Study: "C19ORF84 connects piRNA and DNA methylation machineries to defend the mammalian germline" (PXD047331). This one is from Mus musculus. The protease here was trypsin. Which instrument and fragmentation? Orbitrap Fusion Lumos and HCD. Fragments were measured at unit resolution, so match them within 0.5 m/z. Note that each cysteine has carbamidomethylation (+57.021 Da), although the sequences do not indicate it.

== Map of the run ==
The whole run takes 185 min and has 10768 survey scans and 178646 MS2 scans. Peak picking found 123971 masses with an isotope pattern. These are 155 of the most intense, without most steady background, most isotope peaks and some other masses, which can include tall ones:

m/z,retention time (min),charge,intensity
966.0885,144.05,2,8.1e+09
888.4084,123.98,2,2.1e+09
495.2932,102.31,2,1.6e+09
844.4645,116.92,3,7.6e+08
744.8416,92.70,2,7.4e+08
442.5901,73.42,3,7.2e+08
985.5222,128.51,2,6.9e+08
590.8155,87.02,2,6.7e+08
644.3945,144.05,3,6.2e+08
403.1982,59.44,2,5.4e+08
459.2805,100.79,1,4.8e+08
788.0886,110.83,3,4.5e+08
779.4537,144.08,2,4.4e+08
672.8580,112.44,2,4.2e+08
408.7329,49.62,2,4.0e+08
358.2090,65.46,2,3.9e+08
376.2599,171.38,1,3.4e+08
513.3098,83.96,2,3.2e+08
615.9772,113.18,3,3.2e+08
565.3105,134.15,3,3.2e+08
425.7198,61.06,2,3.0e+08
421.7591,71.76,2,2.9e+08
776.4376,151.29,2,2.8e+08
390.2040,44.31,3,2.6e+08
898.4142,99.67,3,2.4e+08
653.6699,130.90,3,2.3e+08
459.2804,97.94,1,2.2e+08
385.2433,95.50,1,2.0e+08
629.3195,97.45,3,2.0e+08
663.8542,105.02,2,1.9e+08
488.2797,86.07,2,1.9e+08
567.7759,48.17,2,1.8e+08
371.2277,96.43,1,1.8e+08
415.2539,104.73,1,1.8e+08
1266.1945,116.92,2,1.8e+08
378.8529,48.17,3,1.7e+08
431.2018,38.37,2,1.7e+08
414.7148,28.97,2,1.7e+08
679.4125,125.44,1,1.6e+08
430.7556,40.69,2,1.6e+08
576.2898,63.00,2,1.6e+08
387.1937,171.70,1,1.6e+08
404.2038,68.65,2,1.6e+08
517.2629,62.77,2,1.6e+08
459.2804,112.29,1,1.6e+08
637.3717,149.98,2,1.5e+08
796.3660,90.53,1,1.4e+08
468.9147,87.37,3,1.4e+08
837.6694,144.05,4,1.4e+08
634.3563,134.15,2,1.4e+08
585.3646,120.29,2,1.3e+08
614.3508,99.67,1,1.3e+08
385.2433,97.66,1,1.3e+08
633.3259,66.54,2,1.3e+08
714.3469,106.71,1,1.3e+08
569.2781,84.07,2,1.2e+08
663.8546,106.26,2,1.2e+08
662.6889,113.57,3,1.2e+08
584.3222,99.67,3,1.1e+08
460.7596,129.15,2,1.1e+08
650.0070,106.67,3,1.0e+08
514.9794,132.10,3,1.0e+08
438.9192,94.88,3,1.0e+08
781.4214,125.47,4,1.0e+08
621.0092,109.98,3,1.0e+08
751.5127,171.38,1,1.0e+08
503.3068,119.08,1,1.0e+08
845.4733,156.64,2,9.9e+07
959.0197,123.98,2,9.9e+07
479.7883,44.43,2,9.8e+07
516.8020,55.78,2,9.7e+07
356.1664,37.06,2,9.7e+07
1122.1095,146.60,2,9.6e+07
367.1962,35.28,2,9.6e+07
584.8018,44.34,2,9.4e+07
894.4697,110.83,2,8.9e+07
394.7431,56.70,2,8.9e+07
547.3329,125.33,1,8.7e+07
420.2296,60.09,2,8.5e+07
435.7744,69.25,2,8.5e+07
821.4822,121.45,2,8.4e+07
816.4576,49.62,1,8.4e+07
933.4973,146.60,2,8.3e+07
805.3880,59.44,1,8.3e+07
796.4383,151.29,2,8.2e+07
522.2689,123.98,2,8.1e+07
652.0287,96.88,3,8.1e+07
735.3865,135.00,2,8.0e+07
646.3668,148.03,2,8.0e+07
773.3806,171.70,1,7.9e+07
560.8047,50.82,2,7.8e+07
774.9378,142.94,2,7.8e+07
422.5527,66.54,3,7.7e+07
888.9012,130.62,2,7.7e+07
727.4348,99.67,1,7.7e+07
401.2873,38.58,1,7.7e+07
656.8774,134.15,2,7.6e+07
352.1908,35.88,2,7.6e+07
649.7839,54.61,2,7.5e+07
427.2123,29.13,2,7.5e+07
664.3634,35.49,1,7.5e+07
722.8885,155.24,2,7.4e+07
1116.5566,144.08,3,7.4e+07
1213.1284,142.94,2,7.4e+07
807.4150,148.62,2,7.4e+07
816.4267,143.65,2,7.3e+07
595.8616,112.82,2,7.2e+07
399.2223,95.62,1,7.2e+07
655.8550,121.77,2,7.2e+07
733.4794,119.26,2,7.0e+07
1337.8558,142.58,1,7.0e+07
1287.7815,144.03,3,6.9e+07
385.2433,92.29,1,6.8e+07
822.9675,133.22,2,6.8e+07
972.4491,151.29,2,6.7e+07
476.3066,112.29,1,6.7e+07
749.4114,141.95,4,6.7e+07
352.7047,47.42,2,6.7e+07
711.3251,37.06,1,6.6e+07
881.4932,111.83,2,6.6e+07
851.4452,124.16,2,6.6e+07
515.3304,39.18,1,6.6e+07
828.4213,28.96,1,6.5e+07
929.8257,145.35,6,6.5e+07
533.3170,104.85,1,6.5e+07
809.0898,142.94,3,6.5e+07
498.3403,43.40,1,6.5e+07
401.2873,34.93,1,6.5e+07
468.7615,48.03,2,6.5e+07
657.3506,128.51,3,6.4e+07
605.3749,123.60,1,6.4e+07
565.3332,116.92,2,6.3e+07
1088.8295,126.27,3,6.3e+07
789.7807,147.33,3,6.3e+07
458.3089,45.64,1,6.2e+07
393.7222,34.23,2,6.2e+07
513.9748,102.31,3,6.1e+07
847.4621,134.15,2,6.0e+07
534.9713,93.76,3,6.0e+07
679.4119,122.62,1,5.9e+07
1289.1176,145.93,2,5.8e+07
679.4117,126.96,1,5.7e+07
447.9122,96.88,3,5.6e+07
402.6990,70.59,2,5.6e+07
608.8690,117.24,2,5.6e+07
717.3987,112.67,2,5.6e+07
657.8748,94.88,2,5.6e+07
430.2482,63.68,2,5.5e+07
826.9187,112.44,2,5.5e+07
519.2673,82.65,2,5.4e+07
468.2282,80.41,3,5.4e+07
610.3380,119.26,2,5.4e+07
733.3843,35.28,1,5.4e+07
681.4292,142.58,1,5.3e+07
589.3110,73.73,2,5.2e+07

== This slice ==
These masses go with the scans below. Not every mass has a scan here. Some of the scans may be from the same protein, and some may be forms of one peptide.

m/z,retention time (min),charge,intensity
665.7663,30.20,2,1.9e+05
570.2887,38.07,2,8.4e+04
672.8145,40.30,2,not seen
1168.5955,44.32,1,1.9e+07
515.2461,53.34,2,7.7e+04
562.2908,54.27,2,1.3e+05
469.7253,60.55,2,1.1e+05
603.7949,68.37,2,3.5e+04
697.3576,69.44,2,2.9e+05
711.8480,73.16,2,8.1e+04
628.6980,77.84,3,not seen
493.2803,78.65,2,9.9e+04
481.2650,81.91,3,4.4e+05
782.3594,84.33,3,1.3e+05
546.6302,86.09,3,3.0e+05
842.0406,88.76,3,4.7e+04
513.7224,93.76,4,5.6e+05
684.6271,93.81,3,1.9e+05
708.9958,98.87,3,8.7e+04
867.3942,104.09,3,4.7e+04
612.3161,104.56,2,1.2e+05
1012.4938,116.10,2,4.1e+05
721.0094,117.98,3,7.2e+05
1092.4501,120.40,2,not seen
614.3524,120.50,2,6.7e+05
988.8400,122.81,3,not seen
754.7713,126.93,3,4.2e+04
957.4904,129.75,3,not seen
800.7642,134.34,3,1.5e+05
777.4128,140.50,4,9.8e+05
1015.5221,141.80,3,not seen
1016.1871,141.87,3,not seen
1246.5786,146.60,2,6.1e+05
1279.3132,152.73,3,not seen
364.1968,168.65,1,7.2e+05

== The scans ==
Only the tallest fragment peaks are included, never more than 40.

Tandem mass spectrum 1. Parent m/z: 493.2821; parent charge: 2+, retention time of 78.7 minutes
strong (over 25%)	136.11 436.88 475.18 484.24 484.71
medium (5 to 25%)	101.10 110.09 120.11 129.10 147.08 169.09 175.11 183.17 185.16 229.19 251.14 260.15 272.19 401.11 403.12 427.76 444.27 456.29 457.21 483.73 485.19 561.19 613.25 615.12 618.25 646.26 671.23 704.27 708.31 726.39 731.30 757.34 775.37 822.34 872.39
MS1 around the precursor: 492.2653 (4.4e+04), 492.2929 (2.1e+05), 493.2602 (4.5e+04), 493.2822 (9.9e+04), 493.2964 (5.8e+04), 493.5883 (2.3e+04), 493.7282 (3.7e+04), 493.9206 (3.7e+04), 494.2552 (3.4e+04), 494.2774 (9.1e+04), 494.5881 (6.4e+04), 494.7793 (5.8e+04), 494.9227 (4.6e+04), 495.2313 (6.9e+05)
Ranked matches: no confident match

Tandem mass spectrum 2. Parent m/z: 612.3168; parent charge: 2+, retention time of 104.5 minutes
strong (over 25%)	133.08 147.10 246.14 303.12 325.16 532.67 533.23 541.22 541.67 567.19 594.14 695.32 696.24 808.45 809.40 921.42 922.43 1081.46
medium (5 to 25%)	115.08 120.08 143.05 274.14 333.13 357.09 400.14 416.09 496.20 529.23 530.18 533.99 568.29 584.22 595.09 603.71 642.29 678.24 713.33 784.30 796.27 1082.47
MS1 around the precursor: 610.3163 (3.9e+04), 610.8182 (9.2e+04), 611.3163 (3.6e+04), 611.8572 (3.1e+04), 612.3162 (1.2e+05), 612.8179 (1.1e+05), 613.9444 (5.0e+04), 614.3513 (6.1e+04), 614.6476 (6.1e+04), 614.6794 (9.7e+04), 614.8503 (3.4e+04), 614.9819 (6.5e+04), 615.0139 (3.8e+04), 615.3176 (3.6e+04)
Ranked matches:
1) AACLIQAYWK, probability 99%
Protein: IQ calmodulin-binding motif-containing protein 1 (Iqcb1, Q8BP00)
Fragment annotation:
| m/z | ion |
|---|---|
| 115.08 | a2 |
| 143.05 | b2 |
| 147.10 | y1 |
| 303.12 | b3 |
| 333.13 | y2 |
| 416.09 | b4 |
| 496.20 | y3 |
| 529.23 | b5 |
| 541.22 | y8^2 |
| 567.19 | y4 |
| 678.24 | y5-NH3 |
| 695.32 | y5 |
| 696.24 | y5 iso1 |
| 808.45 | y6 |
| 809.40 | y6 iso1 |
| 921.42 | y7 |
| 922.43 | y7 iso1 |
| 1081.46 | y8 |
| 1082.47 | y8 iso1 |

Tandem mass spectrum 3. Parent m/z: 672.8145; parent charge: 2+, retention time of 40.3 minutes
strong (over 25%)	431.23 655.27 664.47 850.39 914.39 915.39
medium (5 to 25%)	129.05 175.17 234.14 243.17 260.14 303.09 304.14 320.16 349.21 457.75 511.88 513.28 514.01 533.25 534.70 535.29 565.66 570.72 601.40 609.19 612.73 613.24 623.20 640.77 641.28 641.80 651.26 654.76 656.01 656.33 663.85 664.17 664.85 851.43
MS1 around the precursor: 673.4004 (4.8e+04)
Ranked matches:
1) TSNQPGTM[Oxidation]HDLK, probability 90%
Protein: General transcription factor 3C polypeptide 5 (Gtf3c5, Q8R2T8)
Fragment annotation:
| m/z | ion |
|---|---|
| 129.05 | y1-H2O |
| 243.17 | y2-NH3 |
| 260.14 | y2 |
| 303.09 | b3 |
| 431.23 | b4 |
| 457.75 | y8^2 |
| 641.28 | y5-H2O |
| 663.85 | prec-H2O^2 |
| 914.39 | y8 |
| 915.39 | y8 iso1 |

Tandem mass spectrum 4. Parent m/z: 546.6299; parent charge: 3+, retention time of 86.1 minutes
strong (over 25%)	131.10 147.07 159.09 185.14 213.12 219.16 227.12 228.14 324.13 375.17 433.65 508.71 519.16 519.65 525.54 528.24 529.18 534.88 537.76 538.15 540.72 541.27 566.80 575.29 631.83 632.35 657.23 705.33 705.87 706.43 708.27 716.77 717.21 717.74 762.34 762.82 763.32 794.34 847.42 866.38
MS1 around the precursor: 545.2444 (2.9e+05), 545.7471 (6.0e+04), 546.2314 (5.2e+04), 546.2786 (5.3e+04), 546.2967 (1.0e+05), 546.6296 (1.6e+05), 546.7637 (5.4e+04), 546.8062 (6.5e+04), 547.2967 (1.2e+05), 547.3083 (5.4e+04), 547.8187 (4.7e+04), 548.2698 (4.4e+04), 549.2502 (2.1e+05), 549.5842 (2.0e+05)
Ranked matches:
1) LNM[Oxidation]LEIIHPGQVEK at M+1, probability 99%
Protein: IQ calmodulin-binding motif-containing protein 1 (Iqcb1, Q8BP00)
Fragment annotation:
| m/z | ion |
|---|---|
| 147.07 | y1 |
| 228.14 | b2 |
| 375.17 | y3 or b3 |
| 575.29 | y10^2 |
| 631.83 | y11^2 or b11^2 |
| 657.23 | y6 |
| 705.33 | y12^2 |
| 762.34 | y13^2 |
| 794.34 | y7 |

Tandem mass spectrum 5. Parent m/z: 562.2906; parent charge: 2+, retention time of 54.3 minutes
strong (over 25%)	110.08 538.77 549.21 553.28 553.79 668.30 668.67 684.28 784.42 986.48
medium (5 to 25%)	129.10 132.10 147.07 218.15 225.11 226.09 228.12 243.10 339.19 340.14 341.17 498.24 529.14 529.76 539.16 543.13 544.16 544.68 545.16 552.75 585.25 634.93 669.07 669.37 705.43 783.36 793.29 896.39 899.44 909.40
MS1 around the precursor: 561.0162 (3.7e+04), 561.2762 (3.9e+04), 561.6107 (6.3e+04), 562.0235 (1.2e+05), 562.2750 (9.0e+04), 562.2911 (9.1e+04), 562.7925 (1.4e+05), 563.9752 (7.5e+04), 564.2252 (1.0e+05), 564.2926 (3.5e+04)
Ranked matches:
1) HSDPEVAGLAK, probability 99%
Protein: Transcription elongation factor A N-terminal and central domain-containing protein 2 (Tceanc2, Q8R2M0)
Fragment annotation:
| m/z | ion |
|---|---|
| 129.10 | y1-H2O |
| 147.07 | y1 |
| 218.15 | y2 |
| 225.11 | b2 |
| 340.14 | b3 |
| 553.28 | prec-H2O^2 |
| 784.42 | y8 |
| 793.29 | b8 |
| 899.44 | y9 |
| 986.48 | y10 |

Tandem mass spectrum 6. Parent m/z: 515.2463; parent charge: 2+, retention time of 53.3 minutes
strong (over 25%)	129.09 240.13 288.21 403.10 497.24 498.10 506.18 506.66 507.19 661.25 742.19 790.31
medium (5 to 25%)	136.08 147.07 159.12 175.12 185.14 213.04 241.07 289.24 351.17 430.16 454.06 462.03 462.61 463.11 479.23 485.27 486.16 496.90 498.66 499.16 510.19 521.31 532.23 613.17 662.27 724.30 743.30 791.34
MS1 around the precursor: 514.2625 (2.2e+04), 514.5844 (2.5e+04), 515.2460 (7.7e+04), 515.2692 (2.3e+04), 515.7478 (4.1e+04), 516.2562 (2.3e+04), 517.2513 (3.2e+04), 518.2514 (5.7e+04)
Ranked matches:
1) [Gln->pyro-Glu]-QKEEEDLR, probability 99%
Protein: IQ calmodulin-binding motif-containing protein 1 (Iqcb1, Q8BP00)
Fragment annotation:
| m/z | ion |
|---|---|
| 175.12 | y1 |
| 240.13 | b2 |
| 288.21 | y2 |
| 351.17 | b3-H2O |
| 403.10 | y3 |
| 498.10 | b4 |
| 506.66 | prec-H2O^2 |
| 532.23 | y4 |
| 661.25 | y5 |
| 662.27 | y5 iso1 |
| 724.30 | b6-H2O |
| 742.19 | b6 |
| 743.30 | b6 iso1 |
| 790.31 | y6 |
| 791.34 | y6 iso1 |

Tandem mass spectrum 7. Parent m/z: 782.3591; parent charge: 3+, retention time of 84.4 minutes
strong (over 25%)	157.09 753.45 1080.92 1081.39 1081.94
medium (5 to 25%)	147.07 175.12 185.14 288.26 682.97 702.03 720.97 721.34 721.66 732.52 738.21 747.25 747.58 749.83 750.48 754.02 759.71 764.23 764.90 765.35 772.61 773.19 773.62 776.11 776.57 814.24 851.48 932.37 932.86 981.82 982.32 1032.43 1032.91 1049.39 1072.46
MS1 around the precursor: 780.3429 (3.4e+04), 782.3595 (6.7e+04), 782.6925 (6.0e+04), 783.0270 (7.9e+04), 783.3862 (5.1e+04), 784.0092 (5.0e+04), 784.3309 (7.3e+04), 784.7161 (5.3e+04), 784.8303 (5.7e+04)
Ranked matches:
1) SPPTVYNSPTDKEDYM[Oxidation]TDLR, probability 99%
Protein: Transmembrane protein 209 (Tmem209, Q8BRG8)
Fragment annotation:
| m/z | ion |
|---|---|
| 157.09 | a2 or y1-H2O |
| 175.12 | y1 |
| 185.14 | b2 |
| 288.26 | y2 |
| 702.03 | y11^2 |
| 721.34 | y18^3 |
| 750.48 | y12^2 |
| 753.45 | y19^3 |
| 776.57 | prec-H2O^3 |
| 814.24 | y6 |
| 932.37 | y15^2 |
| 982.32 | y16^2 |
| 1032.43 | y17^2 |
| 1081.39 | y18^2 |

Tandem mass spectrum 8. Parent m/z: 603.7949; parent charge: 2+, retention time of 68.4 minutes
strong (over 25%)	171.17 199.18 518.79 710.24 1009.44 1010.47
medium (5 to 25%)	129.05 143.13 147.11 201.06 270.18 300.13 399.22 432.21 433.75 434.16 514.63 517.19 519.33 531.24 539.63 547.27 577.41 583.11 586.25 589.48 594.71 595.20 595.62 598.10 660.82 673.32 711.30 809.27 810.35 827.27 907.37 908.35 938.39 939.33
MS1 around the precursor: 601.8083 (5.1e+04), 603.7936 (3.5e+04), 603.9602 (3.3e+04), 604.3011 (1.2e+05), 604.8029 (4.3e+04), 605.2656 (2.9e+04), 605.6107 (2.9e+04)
Ranked matches:
1) GLESM[Oxidation]GGEALAR, probability 90%
Protein: Formin-like protein 3 (Fmnl3, Q6ZPF4)
Fragment annotation:
| m/z | ion |
|---|---|
| 143.13 | a2 |
| 171.17 | b2 |
| 300.13 | b3 |
| 517.19 | b5-NH3 |
| 518.79 | y10^2 |
| 594.71 | prec-H2O^2 |
| 673.32 | y7 |
| 907.37 | y9 |
| 908.35 | y9 iso1 |

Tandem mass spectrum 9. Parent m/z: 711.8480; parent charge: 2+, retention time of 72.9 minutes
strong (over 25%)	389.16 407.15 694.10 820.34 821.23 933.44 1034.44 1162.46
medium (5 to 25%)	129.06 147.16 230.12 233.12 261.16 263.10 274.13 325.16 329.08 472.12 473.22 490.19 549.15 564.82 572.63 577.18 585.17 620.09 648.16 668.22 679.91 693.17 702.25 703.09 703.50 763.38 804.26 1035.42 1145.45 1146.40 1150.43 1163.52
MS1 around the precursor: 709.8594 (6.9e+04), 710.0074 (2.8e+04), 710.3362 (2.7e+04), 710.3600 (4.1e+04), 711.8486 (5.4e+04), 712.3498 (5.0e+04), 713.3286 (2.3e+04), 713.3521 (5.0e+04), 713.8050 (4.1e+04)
Ranked matches:
1) M[Oxidation]LQTLGGEESVSR, probability 99%
Protein: General transcription factor 3C polypeptide 5 (Gtf3c5, Q8R2T8)
Fragment annotation:
| m/z | ion |
|---|---|
| 233.12 | a2 |
| 261.16 | b2 |
| 389.16 | b3 |
| 472.12 | b4-H2O |
| 490.19 | b4 |
| 577.18 | y5 |
| 703.09 | prec-H2O^2 |
| 763.38 | y7 |
| 820.34 | y8 |
| 821.23 | y8 iso1 |
| 933.44 | y9 |
| 1034.44 | y10 |
| 1035.42 | y10 iso1 |
| 1162.46 | y11 |
| 1163.52 | y11 iso1 |

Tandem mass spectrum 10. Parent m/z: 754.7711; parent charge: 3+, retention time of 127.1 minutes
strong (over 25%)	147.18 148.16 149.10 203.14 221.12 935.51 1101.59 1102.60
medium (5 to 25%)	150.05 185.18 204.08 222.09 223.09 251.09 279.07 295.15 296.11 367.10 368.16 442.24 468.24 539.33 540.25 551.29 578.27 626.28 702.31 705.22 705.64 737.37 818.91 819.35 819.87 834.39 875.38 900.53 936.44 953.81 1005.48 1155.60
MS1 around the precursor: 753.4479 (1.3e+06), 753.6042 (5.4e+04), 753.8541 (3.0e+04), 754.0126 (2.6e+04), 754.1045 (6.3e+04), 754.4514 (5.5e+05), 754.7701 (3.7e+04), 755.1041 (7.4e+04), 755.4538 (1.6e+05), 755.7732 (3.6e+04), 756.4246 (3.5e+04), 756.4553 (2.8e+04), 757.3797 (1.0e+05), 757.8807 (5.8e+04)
Ranked matches:
1) IGGVVSLPQGPPPQPPPTIVVGR, probability 60%
Protein: Zinc finger protein Eos (Ikzf4, Q8C208), if the peptide is right
Fragment annotation:
| m/z | ion |
|---|---|
| 468.24 | y9^2 |
| 626.28 | b7 or y6-H2O |
| 819.35 | y16^2 |
| 834.39 | b9-NH3 |
| 875.38 | y17^2 |
| 935.51 | y9 |
| 936.44 | y9 iso1 |
| 1005.48 | b11 |

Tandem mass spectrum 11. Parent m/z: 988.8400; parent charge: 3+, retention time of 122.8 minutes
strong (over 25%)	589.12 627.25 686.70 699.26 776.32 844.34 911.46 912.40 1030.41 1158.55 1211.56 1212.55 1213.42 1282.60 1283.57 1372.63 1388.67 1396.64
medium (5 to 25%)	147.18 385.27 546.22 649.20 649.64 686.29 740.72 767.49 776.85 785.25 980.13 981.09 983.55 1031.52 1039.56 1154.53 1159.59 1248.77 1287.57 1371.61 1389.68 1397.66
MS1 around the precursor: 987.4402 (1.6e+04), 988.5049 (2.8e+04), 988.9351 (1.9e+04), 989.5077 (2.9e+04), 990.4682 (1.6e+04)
Ranked matches:
1) FGGEHVPNSPFQVTALAGDQPTVQTPLR at M+1, probability 90%
Protein: Filamin-A (Flna, Q8BTM8)
Fragment annotation:
| m/z | ion |
|---|---|
| 385.27 | y3 |
| 627.25 | b6 |
| 649.64 | b12^2 |
| 699.26 | b13^2 |
| 785.25 | b15^2 |
| 911.46 | y8 |
| 912.40 | y8 iso1 |
| 1039.56 | y9 |
| 1154.53 | y10 |
| 1211.56 | y11 |
| 1212.55 | y11 iso1 |
| 1282.60 | y12 |
| 1287.57 | y24^2 |
| 1371.61 | y26-NH3^2 or y26-H2O^2 |
| 1396.64 | b13 |
| 1397.66 | b13 iso1 |

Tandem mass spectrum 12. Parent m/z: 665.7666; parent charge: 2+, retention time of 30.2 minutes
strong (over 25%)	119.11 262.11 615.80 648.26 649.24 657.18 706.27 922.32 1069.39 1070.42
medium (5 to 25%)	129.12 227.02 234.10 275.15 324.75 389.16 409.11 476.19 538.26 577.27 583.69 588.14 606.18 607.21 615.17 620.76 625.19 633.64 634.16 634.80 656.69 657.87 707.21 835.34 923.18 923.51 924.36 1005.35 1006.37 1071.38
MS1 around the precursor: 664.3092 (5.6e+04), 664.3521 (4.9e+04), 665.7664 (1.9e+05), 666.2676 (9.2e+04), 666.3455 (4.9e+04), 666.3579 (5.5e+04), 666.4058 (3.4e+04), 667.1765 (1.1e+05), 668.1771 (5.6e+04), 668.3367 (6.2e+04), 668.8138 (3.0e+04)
Ranked matches:
1) TCM[Oxidation]SEETSNQK, probability 99%
Protein: Vascular endothelial zinc finger 1 (Vezf1, Q9Z162)
Fragment annotation:
| m/z | ion |
|---|---|
| 129.12 | y1-H2O |
| 234.10 | a2 |
| 262.11 | b2 |
| 275.15 | y2 |
| 389.16 | y3 |
| 409.11 | b3 |
| 476.19 | y4 |
| 577.27 | y5 |
| 607.21 | b5-H2O |
| 615.17 | y10^2 |
| 625.19 | b5 |
| 657.18 | prec-H2O^2 |
| 706.27 | y6 |
| 707.21 | y6 iso1 |
| 835.34 | y7 |
| 922.32 | y8 |
| 923.18 | y8 iso1 |
| 1069.39 | y9 |
| 1070.42 | y9 iso1 |

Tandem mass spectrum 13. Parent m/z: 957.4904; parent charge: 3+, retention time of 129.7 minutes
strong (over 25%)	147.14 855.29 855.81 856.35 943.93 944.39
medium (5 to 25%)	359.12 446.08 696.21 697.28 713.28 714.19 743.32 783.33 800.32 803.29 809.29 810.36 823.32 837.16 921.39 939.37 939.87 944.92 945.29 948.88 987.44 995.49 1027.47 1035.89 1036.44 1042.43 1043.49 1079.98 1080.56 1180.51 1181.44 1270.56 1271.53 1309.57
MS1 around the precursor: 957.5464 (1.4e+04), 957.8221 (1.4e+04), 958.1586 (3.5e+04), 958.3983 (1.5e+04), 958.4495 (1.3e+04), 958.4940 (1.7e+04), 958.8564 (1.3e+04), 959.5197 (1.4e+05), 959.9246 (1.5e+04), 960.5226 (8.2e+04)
Ranked matches:
1) DLAATQISPSPPSPSIQGQSVLSYSPSR, probability 90%
Protein: Transmembrane protein 209 (Tmem209, Q8BRG8)
Fragment annotation:
| m/z | ion |
|---|---|
| 359.12 | y3 |
| 446.08 | y4 |
| 696.21 | y6 |
| 697.28 | y6 iso1 |
| 713.28 | b7 |
| 714.19 | b7 iso1 |
| 783.33 | b8-NH3 |
| 800.32 | b8 |
| 803.29 | y15^2 |
| 809.29 | y7 |
| 810.36 | y7 iso1 |
| 944.39 | y18^2 |
| 987.44 | y19^2 |
| 995.49 | y9 |
| 1027.47 | y20-NH3^2 or y20-H2O^2 |
| 1035.89 | y20^2 |
| 1079.98 | y21^2 |
| 1180.51 | y11 |
| 1181.44 | y11 iso1 |

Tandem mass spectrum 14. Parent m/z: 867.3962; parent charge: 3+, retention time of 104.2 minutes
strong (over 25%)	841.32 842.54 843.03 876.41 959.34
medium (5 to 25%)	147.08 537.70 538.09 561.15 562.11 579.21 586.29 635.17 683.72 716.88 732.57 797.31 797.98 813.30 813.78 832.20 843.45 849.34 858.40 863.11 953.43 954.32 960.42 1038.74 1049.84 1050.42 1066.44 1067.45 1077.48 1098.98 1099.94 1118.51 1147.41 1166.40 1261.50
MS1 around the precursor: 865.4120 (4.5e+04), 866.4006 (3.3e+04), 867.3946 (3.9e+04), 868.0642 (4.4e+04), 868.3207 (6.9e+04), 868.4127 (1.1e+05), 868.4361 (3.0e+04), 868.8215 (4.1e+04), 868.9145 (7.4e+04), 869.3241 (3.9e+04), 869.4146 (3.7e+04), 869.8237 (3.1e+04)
Ranked matches:
1) DVDHLGNWQCQEEISDTNVNVK, probability 60%
Protein: Ubiquitin carboxyl-terminal hydrolase 40 (Usp40, Q8BWR4), if the peptide is right
Fragment annotation:
| m/z | ion |
|---|---|
| 147.08 | y1 |
| 797.31 | b13-H2O^2 |
| 832.20 | y14^2 |
| 858.40 | y8-H2O |
| 863.11 | b14^2 |
| 876.41 | y8 |
| 1067.45 | y18^2 |
| 1118.51 | y10 |

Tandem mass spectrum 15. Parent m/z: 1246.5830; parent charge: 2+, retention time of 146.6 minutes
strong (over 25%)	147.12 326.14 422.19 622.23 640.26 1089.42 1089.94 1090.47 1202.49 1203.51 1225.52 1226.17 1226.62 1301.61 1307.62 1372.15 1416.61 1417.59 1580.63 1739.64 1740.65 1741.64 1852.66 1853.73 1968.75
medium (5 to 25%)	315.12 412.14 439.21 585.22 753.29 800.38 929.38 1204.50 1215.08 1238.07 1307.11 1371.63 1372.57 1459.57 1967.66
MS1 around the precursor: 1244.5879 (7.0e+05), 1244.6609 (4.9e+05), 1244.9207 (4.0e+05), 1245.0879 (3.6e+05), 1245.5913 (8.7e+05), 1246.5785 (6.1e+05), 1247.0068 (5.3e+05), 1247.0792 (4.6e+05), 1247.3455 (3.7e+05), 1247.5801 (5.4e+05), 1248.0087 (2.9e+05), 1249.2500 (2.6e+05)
Ranked matches:
1) LSNPLDICYDVLCENTYFQK, probability 99%
Protein: WD repeat-containing protein 11 (Wdr11, Q8K1X1)
Fragment annotation:
| m/z | ion |
|---|---|
| 147.12 | y1 |
| 315.12 | b3 |
| 412.14 | b4 |
| 422.19 | y3 |
| 585.22 | y4 |
| 622.23 | b6-H2O |
| 640.26 | b6 |
| 753.29 | b7 |
| 800.38 | y6 |
| 929.38 | y7 |
| 1089.42 | y8 |
| 1089.94 | y17^2 |
| 1202.49 | y9 |
| 1203.51 | y9 iso1 |
| 1301.61 | y10 |
| 1416.61 | y11 |
| 1417.59 | y11 iso1 |
| 1739.64 | y13 |
| 1740.65 | y13 iso1 |
| 1852.66 | y14 |
| 1967.66 | y15 |

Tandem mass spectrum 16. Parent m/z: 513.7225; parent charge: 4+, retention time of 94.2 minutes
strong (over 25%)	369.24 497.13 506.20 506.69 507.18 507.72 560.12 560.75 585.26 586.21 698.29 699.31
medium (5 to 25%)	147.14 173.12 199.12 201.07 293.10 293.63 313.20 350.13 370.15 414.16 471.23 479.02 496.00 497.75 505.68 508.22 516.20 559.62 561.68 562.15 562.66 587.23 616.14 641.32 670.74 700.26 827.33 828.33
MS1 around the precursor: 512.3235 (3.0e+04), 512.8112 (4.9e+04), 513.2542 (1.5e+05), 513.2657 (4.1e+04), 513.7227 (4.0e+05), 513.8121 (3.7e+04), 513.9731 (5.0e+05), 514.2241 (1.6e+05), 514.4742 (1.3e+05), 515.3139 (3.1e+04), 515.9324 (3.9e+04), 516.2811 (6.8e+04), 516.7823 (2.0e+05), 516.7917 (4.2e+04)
Ranked matches:
1) [Gln->pyro-Glu]-QDWDGELYENGSFYFAK, probability 60%
Protein: N-acylneuraminate cytidylyltransferase (Cmas, Q99KK2), if the peptide is right
Fragment annotation:
| m/z | ion |
|---|---|
| 147.14 | y1 |
| 199.12 | a2 |
| 201.07 | y2-NH3 |
| 496.00 | b8^2 |
| 560.12 | b9^2 |
| 585.26 | b5 |
| 827.33 | b7 |
| 828.33 | b7 iso1 |

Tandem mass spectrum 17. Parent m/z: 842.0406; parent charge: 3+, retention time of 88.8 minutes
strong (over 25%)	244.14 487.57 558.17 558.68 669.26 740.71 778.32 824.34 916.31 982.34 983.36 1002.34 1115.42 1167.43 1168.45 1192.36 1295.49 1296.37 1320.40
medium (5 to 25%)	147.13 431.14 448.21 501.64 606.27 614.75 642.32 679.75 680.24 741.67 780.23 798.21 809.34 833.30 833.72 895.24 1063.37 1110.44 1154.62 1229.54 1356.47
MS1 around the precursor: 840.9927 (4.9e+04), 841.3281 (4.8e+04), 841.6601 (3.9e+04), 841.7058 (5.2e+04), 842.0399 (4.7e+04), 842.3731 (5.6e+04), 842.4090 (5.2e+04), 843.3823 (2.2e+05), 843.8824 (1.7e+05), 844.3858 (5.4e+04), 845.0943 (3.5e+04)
Ranked matches:
1) M[Oxidation]CNICHGLLIQGQSCETCGIR at M+1, probability 90%
Protein: Non-structural maintenance of chromosomes element 1 homolog (Nsmce1, Q9D720)
Fragment annotation:
| m/z | ion |
|---|---|
| 448.21 | y7^2 |
| 501.64 | b8^2 |
| 558.17 | b9^2 |
| 606.27 | y5 |
| 614.75 | b10^2 |
| 809.34 | y14-NH3^2 or y14-H2O^2 |
| 895.24 | y7 |
| 982.34 | y8 |
| 983.36 | y8 iso1 |
| 1002.34 | b8 |
| 1110.44 | y9 |
| 1115.42 | b9 |
| 1167.43 | y10 |
| 1168.45 | y10 iso1 |
| 1295.49 | y11 |
| 1296.37 | y11 iso1 |
| 1356.47 | b11 |

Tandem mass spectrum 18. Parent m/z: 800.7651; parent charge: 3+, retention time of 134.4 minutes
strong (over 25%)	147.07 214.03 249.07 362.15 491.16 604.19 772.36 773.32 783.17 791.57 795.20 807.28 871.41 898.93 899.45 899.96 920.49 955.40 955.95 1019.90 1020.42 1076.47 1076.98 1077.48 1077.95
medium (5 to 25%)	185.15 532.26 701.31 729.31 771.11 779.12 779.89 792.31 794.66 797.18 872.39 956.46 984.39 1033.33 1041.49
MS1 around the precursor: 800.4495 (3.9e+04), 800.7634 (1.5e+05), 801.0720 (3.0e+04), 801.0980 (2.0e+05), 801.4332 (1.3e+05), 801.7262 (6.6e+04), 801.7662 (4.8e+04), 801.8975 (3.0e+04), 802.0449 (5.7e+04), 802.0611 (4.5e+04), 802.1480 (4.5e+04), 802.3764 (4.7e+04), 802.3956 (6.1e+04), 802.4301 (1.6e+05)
Ranked matches:
1) TM[Oxidation]LELPDQTKENLVAALQELK, probability 99%
Protein: Transcription elongation factor A N-terminal and central domain-containing protein 2 (Tceanc2, Q8R2M0)
Fragment annotation:
| m/z | ion |
|---|---|
| 147.07 | y1 |
| 249.07 | b2 |
| 362.15 | b3 |
| 491.16 | b4 |
| 604.19 | b5 |
| 701.31 | b6 or y6 |
| 729.31 | y13^2 |
| 772.36 | y7 |
| 773.32 | y7 iso1 |
| 794.66 | prec-H2O^3 |
| 871.41 | y8 |
| 872.39 | y8 iso1 |
| 898.93 | y16^2 |
| 955.40 | y17^2 |
| 1020.42 | y18^2 |
| 1076.98 | y19^2 |

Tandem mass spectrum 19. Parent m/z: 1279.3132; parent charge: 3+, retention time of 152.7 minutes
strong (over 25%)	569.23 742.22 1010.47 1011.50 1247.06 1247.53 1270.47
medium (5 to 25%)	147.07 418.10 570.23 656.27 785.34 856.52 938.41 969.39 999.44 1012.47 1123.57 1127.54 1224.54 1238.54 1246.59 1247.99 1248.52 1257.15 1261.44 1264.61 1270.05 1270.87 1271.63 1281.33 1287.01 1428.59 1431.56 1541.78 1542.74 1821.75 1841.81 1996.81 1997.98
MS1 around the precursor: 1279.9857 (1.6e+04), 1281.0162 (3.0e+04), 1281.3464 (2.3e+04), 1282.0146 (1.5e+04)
Ranked matches:
1) QCEPVQPVTTWEIASLPSTAVTSETLPGSLSPPVEK, probability 90%
Protein: Disks large homolog 1 (Dlg1, Q811D0)
Fragment annotation:
| m/z | ion |
|---|---|
| 147.07 | y1 |
| 418.10 | b3 |
| 569.23 | y5 |
| 570.23 | y5 iso1 |
| 656.27 | y6 |
| 742.22 | b6 |
| 856.52 | y8 or y17^2 |
| 938.41 | b8 |
| 999.44 | y20^2 |
| 1010.47 | y10 |
| 1011.50 | y10 iso1 |
| 1123.57 | y11 |
| 1224.54 | y12 |
| 1246.59 | y25-H2O^2 |
| 1541.78 | y15 |
| 1542.74 | y15 iso1 |
| 1821.75 | b16-H2O |

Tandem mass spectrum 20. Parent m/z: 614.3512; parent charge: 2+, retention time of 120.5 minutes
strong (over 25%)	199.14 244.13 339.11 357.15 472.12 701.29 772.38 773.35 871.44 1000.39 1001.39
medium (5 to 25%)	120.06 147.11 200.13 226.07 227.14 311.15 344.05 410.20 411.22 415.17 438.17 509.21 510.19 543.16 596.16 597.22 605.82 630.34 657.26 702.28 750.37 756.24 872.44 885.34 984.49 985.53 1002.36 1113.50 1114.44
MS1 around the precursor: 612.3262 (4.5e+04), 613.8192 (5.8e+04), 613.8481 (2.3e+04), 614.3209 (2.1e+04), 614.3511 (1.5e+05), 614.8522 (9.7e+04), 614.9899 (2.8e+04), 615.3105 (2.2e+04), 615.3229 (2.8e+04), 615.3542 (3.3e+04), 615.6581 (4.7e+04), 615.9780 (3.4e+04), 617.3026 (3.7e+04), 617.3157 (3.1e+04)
Compared with scan 18, this peptide measures about 1172.59 Da lighter. Recurring here: scan 18's y1, y7 and y8.
Ranked matches:
1) ENLVAALQELK, probability 99%
Protein: Transcription elongation factor A N-terminal and central domain-containing protein 2 (Tceanc2, Q8R2M0)
Fragment annotation:
| m/z | ion |
|---|---|
| 147.11 | y1 |
| 226.07 | b2-H2O |
| 227.14 | b2-NH3 |
| 244.13 | b2 |
| 339.11 | b3-H2O |
| 357.15 | b3 |
| 438.17 | b4-H2O |
| 509.21 | b5-H2O |
| 510.19 | b5-NH3 |
| 630.34 | y5 |
| 701.29 | y6 |
| 702.28 | y6 iso1 |
| 772.38 | y7 |
| 773.35 | y7 iso1 |
| 871.44 | y8 |
| 872.44 | y8 iso1 |
| 984.49 | y9 |
| 985.53 | y9 iso1 |

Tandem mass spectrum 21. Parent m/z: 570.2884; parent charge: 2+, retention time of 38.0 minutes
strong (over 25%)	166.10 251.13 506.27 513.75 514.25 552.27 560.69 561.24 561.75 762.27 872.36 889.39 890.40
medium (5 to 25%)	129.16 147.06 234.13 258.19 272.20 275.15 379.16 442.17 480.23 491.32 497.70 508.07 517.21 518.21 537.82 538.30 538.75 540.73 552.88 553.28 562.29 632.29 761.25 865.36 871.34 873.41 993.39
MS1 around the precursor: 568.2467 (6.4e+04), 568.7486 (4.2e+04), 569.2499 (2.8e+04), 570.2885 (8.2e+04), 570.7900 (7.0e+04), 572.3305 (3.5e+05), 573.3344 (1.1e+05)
Ranked matches:
1) IHQEVEEQK, probability 99%
Protein: IQ calmodulin-binding motif-containing protein 1 (Iqcb1, Q8BP00)
Fragment annotation:
| m/z | ion |
|---|---|
| 147.06 | y1 |
| 251.13 | b2 |
| 258.19 | y2-NH3 or y4-H2O^2 |
| 275.15 | y2 |
| 379.16 | b3 |
| 480.23 | a4 |
| 508.07 | b4 |
| 513.75 | y8^2 |
| 561.24 | prec-H2O^2 |
| 632.29 | y5 |
| 761.25 | y6 |
| 865.36 | b7 |
| 871.34 | y7-H2O |
| 872.36 | y7-NH3 |
| 873.41 | y7-NH3 iso1 |
| 889.39 | y7 |
| 890.40 | y7 iso1 |
| 993.39 | b8 |

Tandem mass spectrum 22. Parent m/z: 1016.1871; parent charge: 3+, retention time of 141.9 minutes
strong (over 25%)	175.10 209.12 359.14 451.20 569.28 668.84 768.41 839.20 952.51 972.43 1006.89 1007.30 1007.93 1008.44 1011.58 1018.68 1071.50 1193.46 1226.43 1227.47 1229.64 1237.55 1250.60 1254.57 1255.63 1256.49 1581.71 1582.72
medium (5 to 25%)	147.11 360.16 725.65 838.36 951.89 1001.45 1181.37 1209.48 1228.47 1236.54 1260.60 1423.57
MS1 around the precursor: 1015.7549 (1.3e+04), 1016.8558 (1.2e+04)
Ranked matches:
1) LPPTNCISELTPVISSVYTQM[Oxidation]QPIPSR at M+2, probability 85%
Protein: Zinc finger protein Eos (Ikzf4, Q8C208)
Fragment annotation:
| m/z | ion |
|---|---|
| 175.10 | y1 |
| 359.14 | y3 |
| 360.16 | y3 iso1 |
| 569.28 | y5 |
| 668.84 | y11^2 |
| 768.41 | b14^2 |
| 951.89 | y17-NH3^2 or y17-H2O^2 |
| 972.43 | y8 |
| 1181.37 | y21^2 |
| 1209.48 | b11-NH3 |
| 1226.43 | b11 |
| 1229.64 | b22-H2O^2 |
| 1236.54 | y10 |

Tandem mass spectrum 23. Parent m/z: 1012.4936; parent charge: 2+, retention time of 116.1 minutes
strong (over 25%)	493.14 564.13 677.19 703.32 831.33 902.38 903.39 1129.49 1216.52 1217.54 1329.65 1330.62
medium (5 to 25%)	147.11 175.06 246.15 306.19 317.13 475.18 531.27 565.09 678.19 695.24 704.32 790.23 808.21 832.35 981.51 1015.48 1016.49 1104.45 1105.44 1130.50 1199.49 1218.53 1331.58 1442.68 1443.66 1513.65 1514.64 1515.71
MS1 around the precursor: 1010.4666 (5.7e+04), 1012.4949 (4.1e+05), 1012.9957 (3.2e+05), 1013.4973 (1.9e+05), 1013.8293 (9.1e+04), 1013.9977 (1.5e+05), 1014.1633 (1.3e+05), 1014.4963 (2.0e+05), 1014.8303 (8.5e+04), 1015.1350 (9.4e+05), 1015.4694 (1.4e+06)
Ranked matches:
1) EM[Oxidation]SM[Oxidation]ALLSNLAQGDTLAAR, probability 99%
Protein: AT-rich interactive domain-containing protein 1B (Arid1b, E9Q4N7)
Fragment annotation:
| m/z | ion |
|---|---|
| 175.06 | y1 |
| 246.15 | y2 |
| 317.13 | y3 |
| 493.14 | b4-H2O |
| 531.27 | y5 |
| 564.13 | b5-H2O |
| 565.09 | b5-H2O iso1 |
| 677.19 | b6-H2O |
| 695.24 | b6 |
| 703.32 | y7 |
| 704.32 | y7 iso1 |
| 790.23 | b7-H2O |
| 808.21 | b7 |
| 831.33 | y8 |
| 832.35 | y8 iso1 |
| 902.38 | y9 |
| 903.39 | y9 iso1 |
| 981.51 | a9 |
| 1015.48 | y10 |
| 1016.49 | y10 iso1 |
| 1104.45 | b10-H2O |
| 1129.49 | y11 |
| 1130.50 | y11 iso1 |
| 1199.49 | y12-NH3 |
| 1216.52 | y12 |
| 1217.54 | y12 iso1 |
| 1329.65 | y13 |
| 1330.62 | y13 iso1 |
| 1442.68 | y14 |
| 1443.66 | y14 iso1 |
| 1513.65 | y15 |
| 1514.64 | y15 iso1 |

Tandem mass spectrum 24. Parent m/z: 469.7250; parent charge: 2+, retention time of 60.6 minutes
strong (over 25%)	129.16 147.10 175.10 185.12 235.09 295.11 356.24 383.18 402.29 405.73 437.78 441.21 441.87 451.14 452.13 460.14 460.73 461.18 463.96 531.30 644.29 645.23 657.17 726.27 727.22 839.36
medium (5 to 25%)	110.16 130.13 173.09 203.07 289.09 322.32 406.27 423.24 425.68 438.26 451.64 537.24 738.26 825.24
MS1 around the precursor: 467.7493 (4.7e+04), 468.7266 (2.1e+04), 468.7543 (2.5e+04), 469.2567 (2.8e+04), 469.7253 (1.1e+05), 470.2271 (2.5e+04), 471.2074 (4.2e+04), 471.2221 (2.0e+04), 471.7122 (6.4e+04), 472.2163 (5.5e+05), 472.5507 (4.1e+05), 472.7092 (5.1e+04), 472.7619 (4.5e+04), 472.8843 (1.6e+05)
Ranked matches:
1) M[Oxidation]M[Oxidation]LELNR, probability 99%
Protein: IQ calmodulin-binding motif-containing protein 1 (Iqcb1, Q8BP00)
Fragment annotation:
| m/z | ion |
|---|---|
| 175.10 | y1 |
| 289.09 | y2 |
| 295.11 | b2 |
| 402.29 | y3 |
| 460.73 | prec-H2O^2 |
| 531.30 | y4 |
| 537.24 | b4 |
| 644.29 | y5 |
| 645.23 | y5 iso1 |

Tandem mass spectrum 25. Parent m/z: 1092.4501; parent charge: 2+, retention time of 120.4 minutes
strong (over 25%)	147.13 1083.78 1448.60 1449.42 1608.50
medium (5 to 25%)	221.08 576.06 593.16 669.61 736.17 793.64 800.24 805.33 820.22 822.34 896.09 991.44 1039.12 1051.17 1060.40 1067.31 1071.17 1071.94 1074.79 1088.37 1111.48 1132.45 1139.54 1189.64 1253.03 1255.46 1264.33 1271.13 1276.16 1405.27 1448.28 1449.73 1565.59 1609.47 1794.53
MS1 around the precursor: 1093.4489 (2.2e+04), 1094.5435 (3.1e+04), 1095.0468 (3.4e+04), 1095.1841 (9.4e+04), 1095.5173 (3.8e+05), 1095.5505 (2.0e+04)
Ranked matches:
1) M[Oxidation]QNWCPSWSDDEIICAR, probability 90%
Protein: Eukaryotic translation initiation factor 2A (Eif2a, Q8BJW6)
Fragment annotation:
| m/z | ion |
|---|---|
| 576.06 | b4 |
| 736.17 | b5 |
| 805.33 | a6 or y13^2 |
| 991.44 | y8 |
| 1060.40 | y9-H2O |
| 1088.37 | b8-H2O |
| 1264.33 | y10 |
| 1405.27 | b11-H2O |
| 1448.60 | y12 |
| 1449.42 | y12 iso1 |
| 1608.50 | y13 |
| 1609.47 | y13 iso1 |
| 1794.53 | y14 |

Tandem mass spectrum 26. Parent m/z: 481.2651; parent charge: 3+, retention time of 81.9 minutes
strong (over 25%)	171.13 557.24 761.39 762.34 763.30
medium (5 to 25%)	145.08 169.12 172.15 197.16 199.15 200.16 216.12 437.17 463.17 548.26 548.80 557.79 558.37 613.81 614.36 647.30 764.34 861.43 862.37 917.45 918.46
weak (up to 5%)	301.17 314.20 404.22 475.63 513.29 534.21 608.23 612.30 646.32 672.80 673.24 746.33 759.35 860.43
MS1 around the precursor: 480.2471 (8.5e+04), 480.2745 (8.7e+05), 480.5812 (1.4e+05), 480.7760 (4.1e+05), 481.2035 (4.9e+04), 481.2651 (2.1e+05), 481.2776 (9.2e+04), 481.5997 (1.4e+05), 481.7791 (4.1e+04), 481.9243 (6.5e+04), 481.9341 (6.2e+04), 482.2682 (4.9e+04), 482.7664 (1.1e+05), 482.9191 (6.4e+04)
Ranked matches:
1) SGALPVGTFVQTHK, probability 99%
Protein: Transcription elongation factor A N-terminal and central domain-containing protein 2 (Tceanc2, Q8R2M0)
Fragment annotation:
| m/z | ion |
|---|---|
| 145.08 | b2 |
| 216.12 | b3 |
| 513.29 | y4 |
| 557.24 | y10^2 |
| 612.30 | y5 |
| 613.81 | y11^2 |
| 759.35 | y6 |
| 860.43 | y7 |
| 917.45 | y8 |
| 918.46 | y8 iso1 |

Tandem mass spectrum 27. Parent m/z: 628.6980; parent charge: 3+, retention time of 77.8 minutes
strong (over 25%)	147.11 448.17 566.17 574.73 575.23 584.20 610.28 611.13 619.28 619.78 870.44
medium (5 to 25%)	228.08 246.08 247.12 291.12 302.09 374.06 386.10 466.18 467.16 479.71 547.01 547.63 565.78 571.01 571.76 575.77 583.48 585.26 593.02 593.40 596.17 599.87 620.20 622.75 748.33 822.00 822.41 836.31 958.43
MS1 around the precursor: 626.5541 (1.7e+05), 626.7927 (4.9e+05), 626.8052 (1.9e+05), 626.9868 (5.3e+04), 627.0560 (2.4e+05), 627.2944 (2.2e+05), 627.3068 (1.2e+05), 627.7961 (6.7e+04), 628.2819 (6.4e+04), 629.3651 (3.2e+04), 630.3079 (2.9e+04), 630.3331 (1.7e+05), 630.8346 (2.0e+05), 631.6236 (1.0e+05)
Ranked matches:
1) LKEIINNTPLGSSELKK, probability 90%
Protein: IQ calmodulin-binding motif-containing protein 1 (Iqcb1, Q8BP00)
Fragment annotation:
| m/z | ion |
|---|---|
| 147.11 | y1 |
| 479.71 | y9^2 |
| 622.75 | prec-H2O^3 |
| 748.33 | y7 |
| 822.00 | y15^2 |
| 958.43 | y9 |

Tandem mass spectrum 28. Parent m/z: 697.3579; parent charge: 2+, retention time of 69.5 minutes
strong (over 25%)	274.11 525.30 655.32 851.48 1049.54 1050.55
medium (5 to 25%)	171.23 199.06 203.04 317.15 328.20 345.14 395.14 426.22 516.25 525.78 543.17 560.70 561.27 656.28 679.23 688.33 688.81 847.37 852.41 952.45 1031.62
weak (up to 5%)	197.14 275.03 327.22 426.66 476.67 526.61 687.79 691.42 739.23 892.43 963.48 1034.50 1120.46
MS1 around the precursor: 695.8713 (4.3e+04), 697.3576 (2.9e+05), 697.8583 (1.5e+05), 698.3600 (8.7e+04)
Ranked matches:
1) SDAAPTPVPQSAPR, probability 90%
Protein: Eukaryotic translation initiation factor 2A (Eif2a, Q8BJW6)
Fragment annotation:
| m/z | ion |
|---|---|
| 203.04 | b2 |
| 274.11 | b3 |
| 317.15 | a4 |
| 327.22 | b4-H2O |
| 345.14 | b4 |
| 426.22 | y8^2 |
| 476.67 | y9^2 |
| 516.25 | y10-H2O^2 |
| 525.78 | y10^2 |
| 543.17 | b6 |
| 560.70 | y11^2 |
| 655.32 | y6 |
| 656.28 | y6 iso1 |
| 688.33 | prec-H2O^2 |
| 739.23 | b8 |
| 851.48 | y8 |
| 852.41 | y8 iso1 |
| 952.45 | y9 |
| 1031.62 | y10-H2O |
| 1034.50 | b11-NH3 |
| 1049.54 | y10 |
| 1050.55 | y10 iso1 |
| 1120.46 | y11 |

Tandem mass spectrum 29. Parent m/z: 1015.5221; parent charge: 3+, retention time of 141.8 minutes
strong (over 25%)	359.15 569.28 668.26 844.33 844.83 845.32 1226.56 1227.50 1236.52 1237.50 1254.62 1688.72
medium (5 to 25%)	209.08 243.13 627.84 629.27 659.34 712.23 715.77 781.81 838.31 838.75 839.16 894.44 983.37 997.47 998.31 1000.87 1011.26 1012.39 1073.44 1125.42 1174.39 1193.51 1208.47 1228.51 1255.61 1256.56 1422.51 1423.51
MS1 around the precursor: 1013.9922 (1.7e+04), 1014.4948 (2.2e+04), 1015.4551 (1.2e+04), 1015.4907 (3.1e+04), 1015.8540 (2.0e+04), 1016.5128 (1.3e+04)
Ranked matches:
1) LPPTNCISELTPVISSVYTQM[Oxidation]QPIPSR, probability 90%
Protein: Zinc finger protein Eos (Ikzf4, Q8C208)
Fragment annotation:
| m/z | ion |
|---|---|
| 359.15 | y3 |
| 569.28 | y5 |
| 668.26 | y11^2 |
| 712.23 | b13^2 or y12^2 |
| 844.33 | y7 |
| 1073.44 | y9 |
| 1125.42 | b10 |
| 1174.39 | b21^2 |
| 1208.47 | b11-H2O |
| 1226.56 | b11 |
| 1227.50 | b11 iso1 |
| 1236.52 | y10 |
| 1237.50 | y10 iso1 |
| 1422.51 | y12 |

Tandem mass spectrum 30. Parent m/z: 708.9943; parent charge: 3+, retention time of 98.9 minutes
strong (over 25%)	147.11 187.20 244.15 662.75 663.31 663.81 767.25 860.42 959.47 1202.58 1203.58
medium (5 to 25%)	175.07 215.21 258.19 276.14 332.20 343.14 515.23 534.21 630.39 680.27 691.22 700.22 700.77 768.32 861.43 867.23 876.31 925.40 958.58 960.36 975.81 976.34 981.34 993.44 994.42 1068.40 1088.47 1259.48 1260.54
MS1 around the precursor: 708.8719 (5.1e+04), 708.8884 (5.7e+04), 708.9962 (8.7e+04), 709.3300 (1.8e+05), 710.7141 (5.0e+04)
Ranked matches:
1) SSTVSVHDPFSDVSDSAYPK, probability 99%
Protein: AT-rich interactive domain-containing protein 1B (Arid1b, E9Q4N7)
Fragment annotation:
| m/z | ion |
|---|---|
| 147.11 | y1 |
| 175.07 | b2 |
| 244.15 | y2 |
| 276.14 | b3 |
| 630.39 | b12^2 |
| 663.31 | y6-NH3 |
| 767.25 | y7 |
| 768.32 | y7 iso1 |
| 876.31 | y16^2 |
| 925.40 | y17^2 |
| 975.81 | y18^2 |
| 981.34 | y9 |
| 1068.40 | y10 |
| 1259.48 | b12 |

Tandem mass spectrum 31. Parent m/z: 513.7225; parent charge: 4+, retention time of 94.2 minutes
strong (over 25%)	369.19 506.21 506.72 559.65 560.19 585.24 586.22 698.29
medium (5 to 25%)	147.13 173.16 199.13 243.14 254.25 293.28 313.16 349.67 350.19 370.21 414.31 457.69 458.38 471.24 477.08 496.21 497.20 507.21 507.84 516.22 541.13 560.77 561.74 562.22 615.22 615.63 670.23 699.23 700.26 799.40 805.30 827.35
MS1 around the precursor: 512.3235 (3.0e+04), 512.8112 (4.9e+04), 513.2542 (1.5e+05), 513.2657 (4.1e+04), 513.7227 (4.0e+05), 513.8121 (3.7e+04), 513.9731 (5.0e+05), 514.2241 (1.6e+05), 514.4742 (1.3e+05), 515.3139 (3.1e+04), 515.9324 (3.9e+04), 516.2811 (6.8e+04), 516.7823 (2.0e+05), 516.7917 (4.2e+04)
Ranked matches:
1) [Gln->pyro-Glu]-QDWDGELYENGSFYFAK, probability 90%
Protein: N-acylneuraminate cytidylyltransferase (Cmas, Q99KK2)
Fragment annotation:
| m/z | ion |
|---|---|
| 147.13 | y1 |
| 199.13 | a2 |
| 293.28 | b5^2 |
| 458.38 | y8-H2O^2 |
| 560.19 | b9^2 |
| 585.24 | b5 |
| 586.22 | b5 iso1 |
| 670.23 | y11^2 |
| 799.40 | a7 |
| 827.35 | b7 |

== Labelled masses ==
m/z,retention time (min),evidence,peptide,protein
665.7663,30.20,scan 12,TCM[Oxidation]SEETSNQK,Vezf1
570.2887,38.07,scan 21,IHQEVEEQK,Iqcb1
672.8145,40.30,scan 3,TSNQPGTM[Oxidation]HDLK,Gtf3c5
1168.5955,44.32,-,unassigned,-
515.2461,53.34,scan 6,[Gln->pyro-Glu]-QKEEEDLR,Iqcb1
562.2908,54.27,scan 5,HSDPEVAGLAK,Tceanc2
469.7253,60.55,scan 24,M[Oxidation]M[Oxidation]LELNR,Iqcb1
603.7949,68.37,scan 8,GLESM[Oxidation]GGEALAR,Fmnl3
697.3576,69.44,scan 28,SDAAPTPVPQSAPR,Eif2a
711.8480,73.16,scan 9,M[Oxidation]LQTLGGEESVSR,Gtf3c5
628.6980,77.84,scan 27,LKEIINNTPLGSSELKK,Iqcb1
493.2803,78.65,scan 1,unassigned,-
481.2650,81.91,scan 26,SGALPVGTFVQTHK,Tceanc2
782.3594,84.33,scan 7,SPPTVYNSPTDKEDYM[Oxidation]TDLR,Tmem209
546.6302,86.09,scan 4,LNM[Oxidation]LEIIHPGQVEK at M+1,Iqcb1
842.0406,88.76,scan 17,M[Oxidation]CNICHGLLIQGQSCETCGIR at M+1,Nsmce1
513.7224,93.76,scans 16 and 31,[Gln->pyro-Glu]-QDWDGELYENGSFYFAK,Cmas
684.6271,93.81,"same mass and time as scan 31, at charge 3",[Gln->pyro-Glu]-QDWDGELYENGSFYFAK,Cmas
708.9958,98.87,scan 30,SSTVSVHDPFSDVSDSAYPK,Arid1b
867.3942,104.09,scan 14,DVDHLGNWQCQEEISDTNVNVK (uncertain),"Usp40, if the peptide is right"
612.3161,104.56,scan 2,AACLIQAYWK,Iqcb1
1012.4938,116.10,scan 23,EM[Oxidation]SM[Oxidation]ALLSNLAQGDTLAAR,Arid1b
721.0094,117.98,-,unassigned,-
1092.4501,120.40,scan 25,M[Oxidation]QNWCPSWSDDEIICAR,Eif2a
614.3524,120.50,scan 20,ENLVAALQELK,Tceanc2
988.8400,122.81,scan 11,FGGEHVPNSPFQVTALAGDQPTVQTPLR at M+1,Flna
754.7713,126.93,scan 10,IGGVVSLPQGPPPQPPPTIVVGR (uncertain),"Ikzf4, if the peptide is right"
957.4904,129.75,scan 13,DLAATQISPSPPSPSIQGQSVLSYSPSR,Tmem209
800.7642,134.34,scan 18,TM[Oxidation]LELPDQTKENLVAALQELK,Tceanc2
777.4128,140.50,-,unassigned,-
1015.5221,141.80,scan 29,LPPTNCISELTPVISSVYTQM[Oxidation]QPIPSR,Ikzf4
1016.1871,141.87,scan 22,LPPTNCISELTPVISSVYTQM[Oxidation]QPIPSR at M+2,Ikzf4
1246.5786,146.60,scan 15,LSNPLDICYDVLCENTYFQK,Wdr11
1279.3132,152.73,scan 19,QCEPVQPVTTWEIASLPSTAVTSETLPGSLSPPVEK,Dlg1
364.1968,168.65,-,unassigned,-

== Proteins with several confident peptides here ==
- Scans 2, 4, 6, 21, 24 and 27: 6 peptides of IQ calmodulin-binding motif-containing protein 1 (Iqcb1, Q8BP00). These scans cover residues 32-48, 285-293, 297-306, 335-349 and 368-381 of its 598 residues.
- Scans 3 and 9: 2 peptides of General transcription factor 3C polypeptide 5 (Gtf3c5, Q8R2T8). These scans cover residues 39-51 and 356-367 of its 520 residues.
- Scans 5, 18, 20 and 26: 4 peptides of Transcription elongation factor A N-terminal and central domain-containing protein 2 (Tceanc2, Q8R2M0). These scans cover residues 46-66, 90-100 and 193-206 of its 207 residues.
- Scans 7 and 13: 2 peptides of Transmembrane protein 209 (Tmem209, Q8BRG8). These scans cover residues 119-146 and 221-240 of its 561 residues.
- Scans 23 and 30: 2 peptides of AT-rich interactive domain-containing protein 1B (Arid1b, E9Q4N7). These scans cover residues 1288-1307 and 2186-2204 of its 2306 residues.
- Scans 25 and 28: 2 peptides of Eukaryotic translation initiation factor 2A (Eif2a, Q8BJW6). These scans cover residues 128-144 and 503-516 of its 581 residues.